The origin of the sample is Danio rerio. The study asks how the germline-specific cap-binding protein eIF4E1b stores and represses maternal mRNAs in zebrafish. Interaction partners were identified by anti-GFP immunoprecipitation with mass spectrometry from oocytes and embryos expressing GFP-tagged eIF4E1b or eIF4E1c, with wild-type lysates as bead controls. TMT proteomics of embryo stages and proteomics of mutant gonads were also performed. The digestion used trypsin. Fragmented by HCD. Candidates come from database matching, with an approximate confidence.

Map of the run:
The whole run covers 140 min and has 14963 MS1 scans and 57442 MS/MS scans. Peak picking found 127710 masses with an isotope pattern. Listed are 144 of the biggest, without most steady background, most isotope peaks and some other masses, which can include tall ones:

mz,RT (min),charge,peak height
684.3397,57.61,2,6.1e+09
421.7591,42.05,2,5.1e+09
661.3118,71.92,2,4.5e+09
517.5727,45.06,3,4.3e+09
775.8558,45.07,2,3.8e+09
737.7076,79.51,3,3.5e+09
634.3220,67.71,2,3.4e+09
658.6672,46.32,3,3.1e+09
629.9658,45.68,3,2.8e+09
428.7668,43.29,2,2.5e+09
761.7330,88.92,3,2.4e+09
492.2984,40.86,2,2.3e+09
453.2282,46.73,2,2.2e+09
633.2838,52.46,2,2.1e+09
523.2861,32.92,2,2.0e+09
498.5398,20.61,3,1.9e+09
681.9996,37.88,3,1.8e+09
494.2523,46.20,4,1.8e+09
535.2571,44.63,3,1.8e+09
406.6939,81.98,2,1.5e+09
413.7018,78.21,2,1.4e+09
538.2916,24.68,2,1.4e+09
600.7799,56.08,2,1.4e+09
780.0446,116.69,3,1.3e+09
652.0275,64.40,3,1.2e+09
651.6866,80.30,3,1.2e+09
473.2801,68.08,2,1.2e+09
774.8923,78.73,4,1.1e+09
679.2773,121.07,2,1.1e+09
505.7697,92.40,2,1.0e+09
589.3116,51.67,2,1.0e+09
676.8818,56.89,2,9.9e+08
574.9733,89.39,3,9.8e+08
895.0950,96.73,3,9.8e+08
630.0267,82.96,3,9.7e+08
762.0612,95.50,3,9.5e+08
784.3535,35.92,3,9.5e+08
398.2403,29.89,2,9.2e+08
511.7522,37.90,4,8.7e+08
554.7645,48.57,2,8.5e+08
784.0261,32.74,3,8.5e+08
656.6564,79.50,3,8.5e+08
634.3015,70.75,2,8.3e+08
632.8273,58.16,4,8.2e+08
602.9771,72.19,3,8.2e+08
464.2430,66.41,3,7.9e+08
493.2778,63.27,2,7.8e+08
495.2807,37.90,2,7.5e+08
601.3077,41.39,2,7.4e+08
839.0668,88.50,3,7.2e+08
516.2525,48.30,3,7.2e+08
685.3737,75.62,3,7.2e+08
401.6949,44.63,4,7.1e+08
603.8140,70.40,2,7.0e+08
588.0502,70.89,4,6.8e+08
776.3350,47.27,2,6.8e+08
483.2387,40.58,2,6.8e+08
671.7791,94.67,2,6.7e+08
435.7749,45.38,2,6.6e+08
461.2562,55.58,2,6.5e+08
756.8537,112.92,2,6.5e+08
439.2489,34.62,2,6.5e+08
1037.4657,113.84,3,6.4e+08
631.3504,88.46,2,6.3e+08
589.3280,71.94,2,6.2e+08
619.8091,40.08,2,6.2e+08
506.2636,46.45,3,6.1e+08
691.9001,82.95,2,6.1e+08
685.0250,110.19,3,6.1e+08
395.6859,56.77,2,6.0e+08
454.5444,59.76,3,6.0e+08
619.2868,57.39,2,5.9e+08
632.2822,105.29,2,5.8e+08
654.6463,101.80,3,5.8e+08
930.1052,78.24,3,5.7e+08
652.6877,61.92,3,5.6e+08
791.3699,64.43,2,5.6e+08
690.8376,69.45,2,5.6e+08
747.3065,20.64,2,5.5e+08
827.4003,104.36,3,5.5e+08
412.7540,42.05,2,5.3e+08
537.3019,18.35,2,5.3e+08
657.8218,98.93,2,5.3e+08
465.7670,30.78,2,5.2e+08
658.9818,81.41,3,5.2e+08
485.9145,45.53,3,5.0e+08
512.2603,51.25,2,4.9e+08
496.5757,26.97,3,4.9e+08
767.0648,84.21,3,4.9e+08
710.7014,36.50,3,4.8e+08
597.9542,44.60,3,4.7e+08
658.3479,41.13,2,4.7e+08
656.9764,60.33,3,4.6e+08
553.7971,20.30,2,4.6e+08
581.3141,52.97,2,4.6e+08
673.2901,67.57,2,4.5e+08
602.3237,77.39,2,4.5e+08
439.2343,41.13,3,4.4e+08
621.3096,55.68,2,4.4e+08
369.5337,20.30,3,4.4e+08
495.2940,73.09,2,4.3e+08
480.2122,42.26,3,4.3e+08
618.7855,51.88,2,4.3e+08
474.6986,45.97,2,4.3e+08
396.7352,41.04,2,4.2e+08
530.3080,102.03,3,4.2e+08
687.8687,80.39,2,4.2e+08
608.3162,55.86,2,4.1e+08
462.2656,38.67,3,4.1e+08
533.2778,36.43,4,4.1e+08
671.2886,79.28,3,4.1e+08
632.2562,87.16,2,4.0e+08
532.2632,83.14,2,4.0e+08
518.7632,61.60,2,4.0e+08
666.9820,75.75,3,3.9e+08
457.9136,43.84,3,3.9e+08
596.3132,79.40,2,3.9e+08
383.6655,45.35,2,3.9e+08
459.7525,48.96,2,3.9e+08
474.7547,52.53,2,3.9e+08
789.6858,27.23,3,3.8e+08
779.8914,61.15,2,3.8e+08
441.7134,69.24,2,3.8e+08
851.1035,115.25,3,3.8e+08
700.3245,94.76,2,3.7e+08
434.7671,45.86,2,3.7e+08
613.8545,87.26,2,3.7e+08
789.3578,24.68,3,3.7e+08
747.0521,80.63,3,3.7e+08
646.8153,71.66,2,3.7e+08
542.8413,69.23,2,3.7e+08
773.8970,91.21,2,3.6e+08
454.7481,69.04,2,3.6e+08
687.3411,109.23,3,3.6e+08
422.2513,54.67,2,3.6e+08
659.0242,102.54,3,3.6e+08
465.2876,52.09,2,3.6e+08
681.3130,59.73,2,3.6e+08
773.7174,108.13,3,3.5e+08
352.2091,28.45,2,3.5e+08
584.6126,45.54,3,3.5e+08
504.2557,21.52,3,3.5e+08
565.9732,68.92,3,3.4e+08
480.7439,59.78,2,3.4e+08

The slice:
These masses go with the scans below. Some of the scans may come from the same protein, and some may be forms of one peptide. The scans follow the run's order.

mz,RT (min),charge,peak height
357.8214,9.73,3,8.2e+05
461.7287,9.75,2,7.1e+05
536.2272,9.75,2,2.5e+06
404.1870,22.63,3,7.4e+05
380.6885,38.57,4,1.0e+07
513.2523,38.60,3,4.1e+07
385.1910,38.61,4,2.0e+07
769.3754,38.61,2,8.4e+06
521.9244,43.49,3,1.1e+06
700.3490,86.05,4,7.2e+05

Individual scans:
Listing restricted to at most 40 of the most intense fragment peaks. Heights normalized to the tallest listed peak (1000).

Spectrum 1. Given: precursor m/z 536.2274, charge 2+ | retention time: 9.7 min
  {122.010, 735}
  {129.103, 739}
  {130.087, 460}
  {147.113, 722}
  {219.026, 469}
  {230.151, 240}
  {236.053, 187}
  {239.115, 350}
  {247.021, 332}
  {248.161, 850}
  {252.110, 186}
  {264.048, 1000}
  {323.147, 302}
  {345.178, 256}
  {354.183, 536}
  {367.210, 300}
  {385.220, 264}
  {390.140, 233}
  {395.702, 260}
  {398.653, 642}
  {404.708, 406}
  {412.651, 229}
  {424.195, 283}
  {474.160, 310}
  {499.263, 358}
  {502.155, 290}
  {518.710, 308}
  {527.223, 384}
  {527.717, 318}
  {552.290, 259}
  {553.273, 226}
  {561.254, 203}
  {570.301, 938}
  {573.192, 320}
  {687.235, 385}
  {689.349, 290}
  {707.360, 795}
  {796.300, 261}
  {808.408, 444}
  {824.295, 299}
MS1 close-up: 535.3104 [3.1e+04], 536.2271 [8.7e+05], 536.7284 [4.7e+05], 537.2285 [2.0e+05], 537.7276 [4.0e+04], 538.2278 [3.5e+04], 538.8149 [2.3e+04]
Fragment assignments: {"y1": 147.113, "y2": 248.161, "y3": 385.220, "y4": 499.263, "y5": 570.301, "y6": 707.360, "y6^2": 354.183, "y7": 808.408, "y7^2": 404.708, "b2": 264.048, "b4": 502.155, "b5": 573.192, "b6": 687.235, "b7": 824.295, "b7^2": 412.651, "y1-18": 129.103, "y1-17": 130.087, "y2-18": 230.151, "y3-18": 367.210, "y5-18": 552.290, "y5-17": 553.273, "y6-18": 689.349, "y6-18^2": 345.178, "y7-18^2": 395.702, "b2-17": 247.021, "a1": 122.010, "a2": 236.053, "a4": 474.160, "a7": 796.300, "precursor-18^2": 527.223, "precursor-17^2": 527.717, "TH internal": 239.115, "NH internal": 252.110, "HAN internal": 323.147, "NTHA internal": 424.195}
Rank 1: C[+45.9877]NTHANHTK (very likely)
From: Myosin-11a isoform X1 (myh11a, A0A8M9QFE6)

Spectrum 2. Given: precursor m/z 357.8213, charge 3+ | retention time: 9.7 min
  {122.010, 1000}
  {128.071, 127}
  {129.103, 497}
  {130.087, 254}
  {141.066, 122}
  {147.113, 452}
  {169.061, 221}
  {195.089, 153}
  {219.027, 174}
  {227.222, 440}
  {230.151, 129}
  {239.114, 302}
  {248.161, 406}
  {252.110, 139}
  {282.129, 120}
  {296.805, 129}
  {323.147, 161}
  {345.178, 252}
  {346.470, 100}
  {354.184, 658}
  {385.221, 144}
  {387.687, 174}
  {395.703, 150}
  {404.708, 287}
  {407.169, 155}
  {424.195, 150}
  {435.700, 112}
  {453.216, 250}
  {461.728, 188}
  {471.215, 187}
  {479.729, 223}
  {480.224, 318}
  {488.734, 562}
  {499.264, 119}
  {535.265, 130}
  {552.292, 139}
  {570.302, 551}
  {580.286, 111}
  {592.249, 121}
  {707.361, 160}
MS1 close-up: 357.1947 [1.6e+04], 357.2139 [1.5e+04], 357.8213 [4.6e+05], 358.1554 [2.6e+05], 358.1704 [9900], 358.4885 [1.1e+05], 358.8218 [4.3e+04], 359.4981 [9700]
Same neutral mass as scan 1, at another charge and at about the same time. The peaks in common include scan 1's y1, y2, y3, y4, y5, y6, y6^2 and y7^2.
Fragment assignments: {"y1": 147.113, "y2": 248.161, "y3": 385.221, "y4": 499.264, "y5": 570.302, "y6": 707.361, "y6^2": 354.184, "y7^2": 404.708, "y8^2": 461.728, "y1-18": 129.103, "y1-17": 130.087, "y2-18": 230.151, "y5-18": 552.292, "y6-18^2": 345.178, "y7-18^2": 395.703, "y8-17^2": 453.216, "a1": 122.010, "TH internal": 239.114, "NH internal": 252.110, "HAN internal": 323.147, "NTHA internal": 424.195}
Rank 1: C[+45.9877]NTHANHTK (very likely)
From: Myosin-11a isoform X1 (myh11a, A0A8M9QFE6)

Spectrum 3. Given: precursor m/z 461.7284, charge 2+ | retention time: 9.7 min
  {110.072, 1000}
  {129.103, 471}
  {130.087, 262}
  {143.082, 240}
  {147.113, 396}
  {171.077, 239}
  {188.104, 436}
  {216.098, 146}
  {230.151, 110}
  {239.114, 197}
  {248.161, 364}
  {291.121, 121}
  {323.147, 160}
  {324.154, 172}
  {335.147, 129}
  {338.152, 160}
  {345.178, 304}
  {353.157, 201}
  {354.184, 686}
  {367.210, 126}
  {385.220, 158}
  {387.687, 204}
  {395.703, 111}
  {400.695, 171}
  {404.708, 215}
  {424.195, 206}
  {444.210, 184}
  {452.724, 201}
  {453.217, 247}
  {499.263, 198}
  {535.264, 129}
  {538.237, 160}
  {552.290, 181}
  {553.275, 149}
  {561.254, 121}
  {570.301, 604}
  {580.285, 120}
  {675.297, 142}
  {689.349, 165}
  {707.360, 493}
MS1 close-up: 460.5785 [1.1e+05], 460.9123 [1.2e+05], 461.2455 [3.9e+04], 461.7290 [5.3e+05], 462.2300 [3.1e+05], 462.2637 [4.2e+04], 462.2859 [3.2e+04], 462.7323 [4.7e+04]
Relative to scan 1, this peptide measures about 149.00 Da lighter. The two peak together, so the shorter may have broken off the longer in the ion source. The peaks in common include scan 1's y1, y2, y3, y4, y5, y6, y6^2 and y7^2. Moved by the same mass, divided by the ion's charge: that scan's b4 to 353.157 (b3 here), b5 to 424.195 (b4 here), b6 to 538.237 (b5 here), b7 to 675.297 (b6 here), b7^2 to 338.152 (b6^2 here).
Fragment assignments: {"y1": 147.113, "y2": 248.161, "y3": 385.220, "y4": 499.263, "y5": 570.301, "y6": 707.360, "y6^2": 354.184, "y7^2": 404.708, "b2": 216.098, "b3": 353.157, "b4": 424.195, "b5": 538.237, "b6": 675.297, "b6^2": 338.152, "y1-18": 129.103, "y1-17": 130.087, "y2-18": 230.151, "y3-18": 367.210, "y5-18": 552.290, "y5-17": 553.275, "y6-18": 689.349, "y6-18^2": 345.178, "y7-18^2": 395.703, "b3-18": 335.147, "a2": 188.104, "precursor-18^2": 452.724, "precursor-17^2": 453.217, "TH internal": 239.114, "HAN internal": 323.147, "imm H": 110.072}
Rank 1: NTHANHTK (near certain)
From: Myosin-11a isoform X1 (myh11a, A0A8M9QFE6)

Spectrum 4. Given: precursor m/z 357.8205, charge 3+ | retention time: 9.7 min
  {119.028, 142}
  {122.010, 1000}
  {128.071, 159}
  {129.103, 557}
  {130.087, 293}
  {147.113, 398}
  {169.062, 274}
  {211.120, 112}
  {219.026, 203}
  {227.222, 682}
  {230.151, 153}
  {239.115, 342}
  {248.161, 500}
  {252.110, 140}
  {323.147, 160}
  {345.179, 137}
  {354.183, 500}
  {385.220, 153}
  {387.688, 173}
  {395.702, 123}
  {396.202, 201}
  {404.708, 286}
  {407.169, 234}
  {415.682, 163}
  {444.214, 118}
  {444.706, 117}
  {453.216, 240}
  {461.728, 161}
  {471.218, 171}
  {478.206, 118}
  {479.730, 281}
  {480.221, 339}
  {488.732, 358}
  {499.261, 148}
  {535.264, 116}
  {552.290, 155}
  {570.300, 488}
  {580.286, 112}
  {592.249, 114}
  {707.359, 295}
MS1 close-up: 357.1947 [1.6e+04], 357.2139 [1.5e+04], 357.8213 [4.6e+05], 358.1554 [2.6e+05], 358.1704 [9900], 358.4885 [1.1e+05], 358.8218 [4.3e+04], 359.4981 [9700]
Same neutral mass as scan 1, in a different charge state and at about the same time. Recurring here: scan 1's y1, y2, y3, y4, y5, y6, y6^2 and y7^2.
Fragment assignments: {"y1": 147.113, "y2": 248.161, "y3": 385.220, "y4": 499.261, "y5": 570.300, "y6": 707.359, "y6^2": 354.183, "y7^2": 404.708, "y8^2": 461.728, "y1-18": 129.103, "y1-17": 130.087, "y2-18": 230.151, "y5-18": 552.290, "y6-18^2": 345.179, "y7-18^2": 395.702, "y8-17^2": 453.216, "a1": 122.010, "TH-28 internal": 211.120, "TH internal": 239.115, "NH internal": 252.110, "HAN internal": 323.147}
Rank 1: C[+45.9877]NTHANHTK (very likely)
From: Myosin-11a isoform X1 (myh11a, A0A8M9QFE6)

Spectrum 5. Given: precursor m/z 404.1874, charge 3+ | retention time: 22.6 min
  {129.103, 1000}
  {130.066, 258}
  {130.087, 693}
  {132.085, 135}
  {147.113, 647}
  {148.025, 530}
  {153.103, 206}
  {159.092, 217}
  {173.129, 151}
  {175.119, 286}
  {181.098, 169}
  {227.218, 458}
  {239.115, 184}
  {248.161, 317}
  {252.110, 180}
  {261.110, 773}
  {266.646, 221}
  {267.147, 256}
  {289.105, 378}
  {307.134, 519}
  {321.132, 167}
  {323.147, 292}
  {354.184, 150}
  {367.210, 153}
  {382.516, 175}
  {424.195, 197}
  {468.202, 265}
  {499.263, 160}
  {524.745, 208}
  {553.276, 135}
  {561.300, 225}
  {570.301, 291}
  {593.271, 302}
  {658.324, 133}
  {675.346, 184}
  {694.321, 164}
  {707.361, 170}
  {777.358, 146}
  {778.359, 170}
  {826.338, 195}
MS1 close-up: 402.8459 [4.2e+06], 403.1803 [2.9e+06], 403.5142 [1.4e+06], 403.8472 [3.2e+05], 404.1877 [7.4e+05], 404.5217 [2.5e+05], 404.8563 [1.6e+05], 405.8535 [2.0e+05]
Fragment assignments: {"y1": 147.113, "y2": 248.161, "y4": 499.263, "y5": 570.301, "y6": 707.361, "y6^2": 354.184, "b2": 289.105, "b5^2": 321.132, "b7": 826.338, "y1-18": 129.103, "y1-17": 130.087, "y3-18": 367.210, "y5-17": 553.276, "a2": 261.110, "HAN internal": 323.147, "NTHA internal": 424.195}
Rank 1: [+26.0157]-LC[+45.9877]NTHANHTK (toss-up)
From: Myosin-11a isoform X1 (myh11a, A0A8M9QFE6), if the peptide is right

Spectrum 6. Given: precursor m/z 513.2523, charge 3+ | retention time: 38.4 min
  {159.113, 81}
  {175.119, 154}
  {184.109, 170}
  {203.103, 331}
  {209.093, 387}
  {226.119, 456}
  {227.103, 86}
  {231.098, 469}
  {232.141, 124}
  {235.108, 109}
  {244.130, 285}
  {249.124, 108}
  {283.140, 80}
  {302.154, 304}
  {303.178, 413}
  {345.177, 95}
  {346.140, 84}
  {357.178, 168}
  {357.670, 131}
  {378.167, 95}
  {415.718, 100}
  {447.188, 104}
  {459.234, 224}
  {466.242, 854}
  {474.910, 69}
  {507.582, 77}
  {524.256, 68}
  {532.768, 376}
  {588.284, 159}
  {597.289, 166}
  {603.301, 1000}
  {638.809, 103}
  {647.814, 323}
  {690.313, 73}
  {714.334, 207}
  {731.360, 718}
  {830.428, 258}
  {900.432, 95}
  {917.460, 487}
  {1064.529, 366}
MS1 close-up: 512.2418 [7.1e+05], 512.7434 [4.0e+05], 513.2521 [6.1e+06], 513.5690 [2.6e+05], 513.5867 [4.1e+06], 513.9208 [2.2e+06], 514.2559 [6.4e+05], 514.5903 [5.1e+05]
Fragment assignments: {"y1": 175.119, "y2": 232.141, "y3": 303.178, "y4": 466.242, "y5": 603.301, "y5^2": 302.154, "y6": 731.360, "y7": 830.428, "y7^2": 415.718, "y8": 917.460, "y8^2": 459.234, "y9": 1064.529, "y9^2": 532.768, "y10^2": 597.289, "y11^2": 647.814, "y12^3": 474.910, "b2": 244.130, "b3": 345.177, "y6-17": 714.334, "y6-17^2": 357.670, "y8-17": 900.432, "y9-17^2": 524.256, "y10-18^2": 588.284, "y11-18^2": 638.809, "b2-18": 226.119, "b2-17": 227.103, "b6-18": 690.313, "precursor-17^3": 507.582, "TE-28 internal": 203.103, "TE internal": 231.098, "FS internal": 235.108, "TEF internal": 378.167}
Rank 1: DKTEFSVQHYAGR (near certain)
From: Myosin-11a isoform X1 (myh11a, A0A8M9QFE6)

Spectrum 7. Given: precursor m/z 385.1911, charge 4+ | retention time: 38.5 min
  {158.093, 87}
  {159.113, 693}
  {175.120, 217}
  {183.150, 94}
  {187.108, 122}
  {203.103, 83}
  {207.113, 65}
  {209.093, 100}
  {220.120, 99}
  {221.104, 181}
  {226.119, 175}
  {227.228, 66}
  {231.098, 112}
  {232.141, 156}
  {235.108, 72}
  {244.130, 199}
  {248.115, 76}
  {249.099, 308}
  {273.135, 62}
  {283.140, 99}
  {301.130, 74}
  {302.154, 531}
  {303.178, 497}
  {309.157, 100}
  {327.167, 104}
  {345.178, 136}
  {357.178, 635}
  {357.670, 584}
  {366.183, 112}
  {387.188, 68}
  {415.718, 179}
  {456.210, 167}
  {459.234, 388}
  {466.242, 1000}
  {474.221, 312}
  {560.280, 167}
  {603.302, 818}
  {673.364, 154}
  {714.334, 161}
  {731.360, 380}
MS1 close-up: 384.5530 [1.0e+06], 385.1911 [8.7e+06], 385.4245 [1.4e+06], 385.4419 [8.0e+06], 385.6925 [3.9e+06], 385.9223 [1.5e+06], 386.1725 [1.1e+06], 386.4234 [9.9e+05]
Same neutral mass as scan 6, at another charge and at about the same time. The peaks in common include that scan's y2, y3, y4, y5, y5^2, y6, y7^2 and y8^2.
Fragment assignments: {"y1": 175.120, "y2": 232.141, "y3": 303.178, "y4": 466.242, "y5": 603.302, "y5^2": 302.154, "y6": 731.360, "y6^2": 366.183, "y7^2": 415.718, "y8^2": 459.234, "b2": 244.130, "b3": 345.178, "b4": 474.221, "y1-17": 158.093, "y6-17": 714.334, "y6-17^2": 357.670, "b2-18": 226.119, "b3-18": 327.167, "b4-18": 456.210, "SV-28 internal": 159.113, "SV internal": 187.108, "TE-28 internal": 203.103, "FS-28 internal": 207.113, "TE internal": 231.098, "FS internal": 235.108, "HY-28 internal": 273.135, "HY internal": 301.130}
Rank 1: DKTEFSVQHYAGR (near certain)
From: Myosin-11a isoform X1 (myh11a, A0A8M9QFE6)

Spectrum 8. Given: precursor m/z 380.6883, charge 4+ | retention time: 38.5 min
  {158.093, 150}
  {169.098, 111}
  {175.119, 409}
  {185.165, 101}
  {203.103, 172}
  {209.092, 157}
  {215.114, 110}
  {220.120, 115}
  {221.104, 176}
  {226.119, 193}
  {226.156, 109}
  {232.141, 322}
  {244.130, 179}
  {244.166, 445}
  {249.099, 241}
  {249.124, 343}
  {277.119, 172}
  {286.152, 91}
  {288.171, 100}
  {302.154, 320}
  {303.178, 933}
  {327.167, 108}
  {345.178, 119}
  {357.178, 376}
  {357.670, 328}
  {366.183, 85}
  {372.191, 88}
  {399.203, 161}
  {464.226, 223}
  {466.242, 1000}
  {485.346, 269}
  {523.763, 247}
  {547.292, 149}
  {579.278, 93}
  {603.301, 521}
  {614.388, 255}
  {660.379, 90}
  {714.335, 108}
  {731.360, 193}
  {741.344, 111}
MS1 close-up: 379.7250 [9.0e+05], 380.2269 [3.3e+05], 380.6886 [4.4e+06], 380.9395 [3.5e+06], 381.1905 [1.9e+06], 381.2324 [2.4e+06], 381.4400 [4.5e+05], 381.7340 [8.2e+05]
Compared with scan 6, this peptide measures about 18.01 Da lighter. The peaks in common include scan 6's b3, y1, y2, y3, y4, y5, y5^2 and y6. Moved by the same mass, divided by the ion's charge: scan 6's y9^2 to 523.763.
Fragment assignments: {"y1": 175.119, "y2": 232.141, "y3": 303.178, "y4": 466.242, "y5": 603.301, "y5^2": 302.154, "y6": 731.360, "y6^2": 366.183, "y9^2": 523.763, "b2": 244.130, "b3": 345.178, "y1-17": 158.093, "y2-17": 215.114, "y3-17": 286.152, "y6-17": 714.335, "y6-17^2": 357.670, "y10-18^2": 579.278, "b2-18": 226.119, "b3-18": 327.167, "S(-h2o)V internal": 169.098, "EF-28 internal": 249.124, "EF internal": 277.119}
Rank 1: DKTEFS(-h2o)VQHYAGR (likely); or DKTE(-h2o)FSVQHYAGR (long shot)
The fragments leave the site open.
From: Myosin-11a isoform X1 (myh11a, A0A8M9QFE6)

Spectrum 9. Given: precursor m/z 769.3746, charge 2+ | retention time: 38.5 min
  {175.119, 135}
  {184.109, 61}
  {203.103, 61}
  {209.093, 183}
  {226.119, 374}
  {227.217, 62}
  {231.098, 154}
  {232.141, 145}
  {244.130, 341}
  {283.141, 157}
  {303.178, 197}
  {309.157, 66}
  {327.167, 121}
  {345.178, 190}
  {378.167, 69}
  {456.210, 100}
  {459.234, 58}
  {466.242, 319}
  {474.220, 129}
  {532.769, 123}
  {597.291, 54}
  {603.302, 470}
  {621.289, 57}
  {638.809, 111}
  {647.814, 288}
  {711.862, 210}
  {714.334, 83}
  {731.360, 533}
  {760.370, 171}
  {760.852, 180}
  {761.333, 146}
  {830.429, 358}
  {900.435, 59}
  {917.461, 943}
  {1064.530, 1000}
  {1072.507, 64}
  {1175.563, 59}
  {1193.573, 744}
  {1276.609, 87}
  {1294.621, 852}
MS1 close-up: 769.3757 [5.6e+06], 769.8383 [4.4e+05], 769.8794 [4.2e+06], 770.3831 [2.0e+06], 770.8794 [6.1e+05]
The same neutral mass as scan 6, in a different charge state and at about the same time. Shared peaks include that scan's y6, y7, y8, y8^2, y9, y9^2, y10^2 and y11^2.
Fragment assignments: {"y1": 175.119, "y2": 232.141, "y3": 303.178, "y4": 466.242, "y5": 603.302, "y6": 731.360, "y7": 830.429, "y8": 917.461, "y8^2": 459.234, "y9": 1064.530, "y9^2": 532.769, "y10": 1193.573, "y10^2": 597.291, "y11": 1294.621, "y11^2": 647.814, "y12^2": 711.862, "b2": 244.130, "b3": 345.178, "b4": 474.220, "b5": 621.289, "b9": 1072.507, "y6-17": 714.334, "y8-17": 900.435, "y10-18": 1175.563, "y11-18": 1276.609, "y11-18^2": 638.809, "b2-18": 226.119, "b3-18": 327.167, "b4-18": 456.210, "precursor-18^2": 760.370, "TE-28 internal": 203.103, "TE internal": 231.098, "TEF internal": 378.167}
Rank 1: DKTEFSVQHYAGR (near certain)
From: Myosin-11a isoform X1 (myh11a, A0A8M9QFE6)

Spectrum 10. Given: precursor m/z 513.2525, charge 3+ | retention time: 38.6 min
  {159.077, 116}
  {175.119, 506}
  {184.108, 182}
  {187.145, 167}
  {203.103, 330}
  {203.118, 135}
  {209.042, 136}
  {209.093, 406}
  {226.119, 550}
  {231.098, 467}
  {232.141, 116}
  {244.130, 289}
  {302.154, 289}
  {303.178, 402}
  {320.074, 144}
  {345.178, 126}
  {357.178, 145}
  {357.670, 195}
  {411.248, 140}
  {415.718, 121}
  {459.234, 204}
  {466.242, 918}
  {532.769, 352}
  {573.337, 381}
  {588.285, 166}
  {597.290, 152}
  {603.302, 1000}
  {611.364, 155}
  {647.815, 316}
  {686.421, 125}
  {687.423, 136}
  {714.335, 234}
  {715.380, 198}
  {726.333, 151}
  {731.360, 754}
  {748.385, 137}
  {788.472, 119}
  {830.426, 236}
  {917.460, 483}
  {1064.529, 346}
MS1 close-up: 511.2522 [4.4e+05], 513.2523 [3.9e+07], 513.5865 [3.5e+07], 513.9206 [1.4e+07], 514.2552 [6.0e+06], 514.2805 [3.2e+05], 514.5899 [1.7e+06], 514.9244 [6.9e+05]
Same neutral mass as scan 7, at another charge and at about the same time. Shared peaks include that scan's y2, y3, y4, y5, y5^2, y6, y7^2 and y8^2.
Fragment assignments: {"y1": 175.119, "y2": 232.141, "y3": 303.178, "y4": 466.242, "y5": 603.302, "y5^2": 302.154, "y6": 731.360, "y7": 830.426, "y7^2": 415.718, "y8": 917.460, "y8^2": 459.234, "y9": 1064.529, "y9^2": 532.769, "y10^2": 597.290, "y11^2": 647.815, "b2": 244.130, "b3": 345.178, "y6-17": 714.335, "y6-17^2": 357.670, "y10-18^2": 588.285, "b2-18": 226.119, "TE-28 internal": 203.103, "TE internal": 231.098}
Rank 1: DKTEFSVQHYAGR (near certain)
From: Myosin-11a isoform X1 (myh11a, A0A8M9QFE6)

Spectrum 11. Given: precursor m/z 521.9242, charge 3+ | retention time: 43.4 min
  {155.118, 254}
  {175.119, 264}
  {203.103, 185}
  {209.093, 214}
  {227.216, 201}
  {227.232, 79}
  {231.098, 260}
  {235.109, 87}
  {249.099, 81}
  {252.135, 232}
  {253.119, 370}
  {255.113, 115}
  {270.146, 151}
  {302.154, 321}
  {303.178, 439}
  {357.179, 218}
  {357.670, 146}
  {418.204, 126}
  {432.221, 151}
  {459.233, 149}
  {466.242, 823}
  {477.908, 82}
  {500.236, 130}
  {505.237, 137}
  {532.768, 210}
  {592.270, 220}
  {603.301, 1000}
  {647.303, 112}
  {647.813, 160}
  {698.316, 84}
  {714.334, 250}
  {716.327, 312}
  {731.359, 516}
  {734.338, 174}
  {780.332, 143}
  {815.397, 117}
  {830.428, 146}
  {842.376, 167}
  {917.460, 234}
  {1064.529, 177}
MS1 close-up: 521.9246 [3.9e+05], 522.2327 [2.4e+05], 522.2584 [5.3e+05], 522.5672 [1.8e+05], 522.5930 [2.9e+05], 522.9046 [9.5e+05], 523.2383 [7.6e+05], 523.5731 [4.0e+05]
Relative to scan 10, this peptide measures about 26.02 Da heavier. Recurring here: that scan's y5^2, y6, y7, y8, y8^2, y9, y9^2 and y11^2. Moved by the same mass: that scan's b2 to 270.146.
Fragment assignments: {"y1": 175.119, "y3": 303.178, "y4": 466.242, "y5": 603.301, "y5^2": 302.154, "y6": 731.359, "y7": 830.428, "y8": 917.460, "y8^2": 459.233, "y9": 1064.529, "y9^2": 532.768, "y11^2": 647.813, "b2": 270.146, "b4": 500.236, "b5": 647.303, "b6": 734.338, "y6-17": 714.334, "y6-17^2": 357.670, "b2-18": 252.135, "b2-17": 253.119, "b6-18": 716.327, "b7-18": 815.397, "TE-28 internal": 203.103, "TE internal": 231.098, "FS internal": 235.109}
Rank 1: (+26)-DKTEFSVQHYAGR (very likely)
From: Myosin-11a isoform X1 (myh11a, A0A8M9QFE6)

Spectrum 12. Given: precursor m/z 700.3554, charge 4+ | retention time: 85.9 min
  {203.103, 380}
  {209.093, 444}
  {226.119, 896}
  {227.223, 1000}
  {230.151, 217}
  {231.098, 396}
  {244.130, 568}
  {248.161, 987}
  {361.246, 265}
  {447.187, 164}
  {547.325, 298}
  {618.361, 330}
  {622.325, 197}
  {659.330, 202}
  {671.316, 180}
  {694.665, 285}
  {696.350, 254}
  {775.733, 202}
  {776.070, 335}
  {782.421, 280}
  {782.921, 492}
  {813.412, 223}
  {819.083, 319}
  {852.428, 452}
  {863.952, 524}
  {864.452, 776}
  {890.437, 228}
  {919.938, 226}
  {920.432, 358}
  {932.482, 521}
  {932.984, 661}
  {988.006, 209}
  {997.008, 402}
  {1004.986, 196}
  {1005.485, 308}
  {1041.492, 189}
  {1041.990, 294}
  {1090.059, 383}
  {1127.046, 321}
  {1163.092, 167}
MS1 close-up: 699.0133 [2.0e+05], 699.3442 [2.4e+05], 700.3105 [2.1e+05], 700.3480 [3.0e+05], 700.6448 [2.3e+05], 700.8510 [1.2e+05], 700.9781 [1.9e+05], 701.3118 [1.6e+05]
Relative to scan 10, the neutral mass is about 1260.66 Da heavier. Shared peaks include scan 10's b2. Shifted by that mass, divided by the ion's charge: that scan's y5^2 to 932.482 (y16^2 here), y9^2 to 1163.092 (y20^2 here).
Fragment assignments: {"y2": 248.161, "y3": 361.246, "y4": 547.325, "y5": 618.361, "y14^2": 782.421, "y15^2": 863.952, "y16^2": 932.482, "y20^2": 1163.092, "y20^3": 775.733, "y22^3": 852.428, "b2": 244.130, "b18^2": 1041.492, "b18^3": 694.665, "y2-18": 230.151, "y17-17^2": 988.006, "b2-18": 226.119, "TE-28 internal": 203.103, "TE internal": 231.098, "y20^3 iso1": 776.070, "y14^2 iso1": 782.921, "y15^2 iso1": 864.452, "y16^2 iso1": 932.984, "b18^2 iso1": 1041.990}
Rank 1: DKTEFSVQHYAGRVDYNAVAWLTK (very likely)
From: Myosin-11a isoform X1 (myh11a, A0A8M9QFE6)

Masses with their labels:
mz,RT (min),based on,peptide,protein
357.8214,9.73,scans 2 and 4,C[+45.9877]NTHANHTK,myh11a
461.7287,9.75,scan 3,NTHANHTK,myh11a
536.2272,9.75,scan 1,C[+45.9877]NTHANHTK,myh11a
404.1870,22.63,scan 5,[+26.0157]-LC[+45.9877]NTHANHTK (only a guess),"myh11a, if the peptide is right"
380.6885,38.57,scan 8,DKTEFS(-h2o)VQHYAGR (site uncertain),myh11a
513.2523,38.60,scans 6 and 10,DKTEFSVQHYAGR,myh11a
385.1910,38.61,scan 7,DKTEFSVQHYAGR,myh11a
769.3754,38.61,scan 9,DKTEFSVQHYAGR,myh11a
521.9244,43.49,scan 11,(+26)-DKTEFSVQHYAGR,myh11a
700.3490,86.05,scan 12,DKTEFSVQHYAGRVDYNAVAWLTK,myh11a

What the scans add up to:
- Scans 1, 2, 3, 4, 6, 7, 8, 9, 10, 11 and 12: 4 peptides of Myosin-11a isoform X1 (myh11a, A0A8M9QFE6). These scans cover residues 561-569 and 578-601 of its 1983 residues. Scan 5 may belong here too.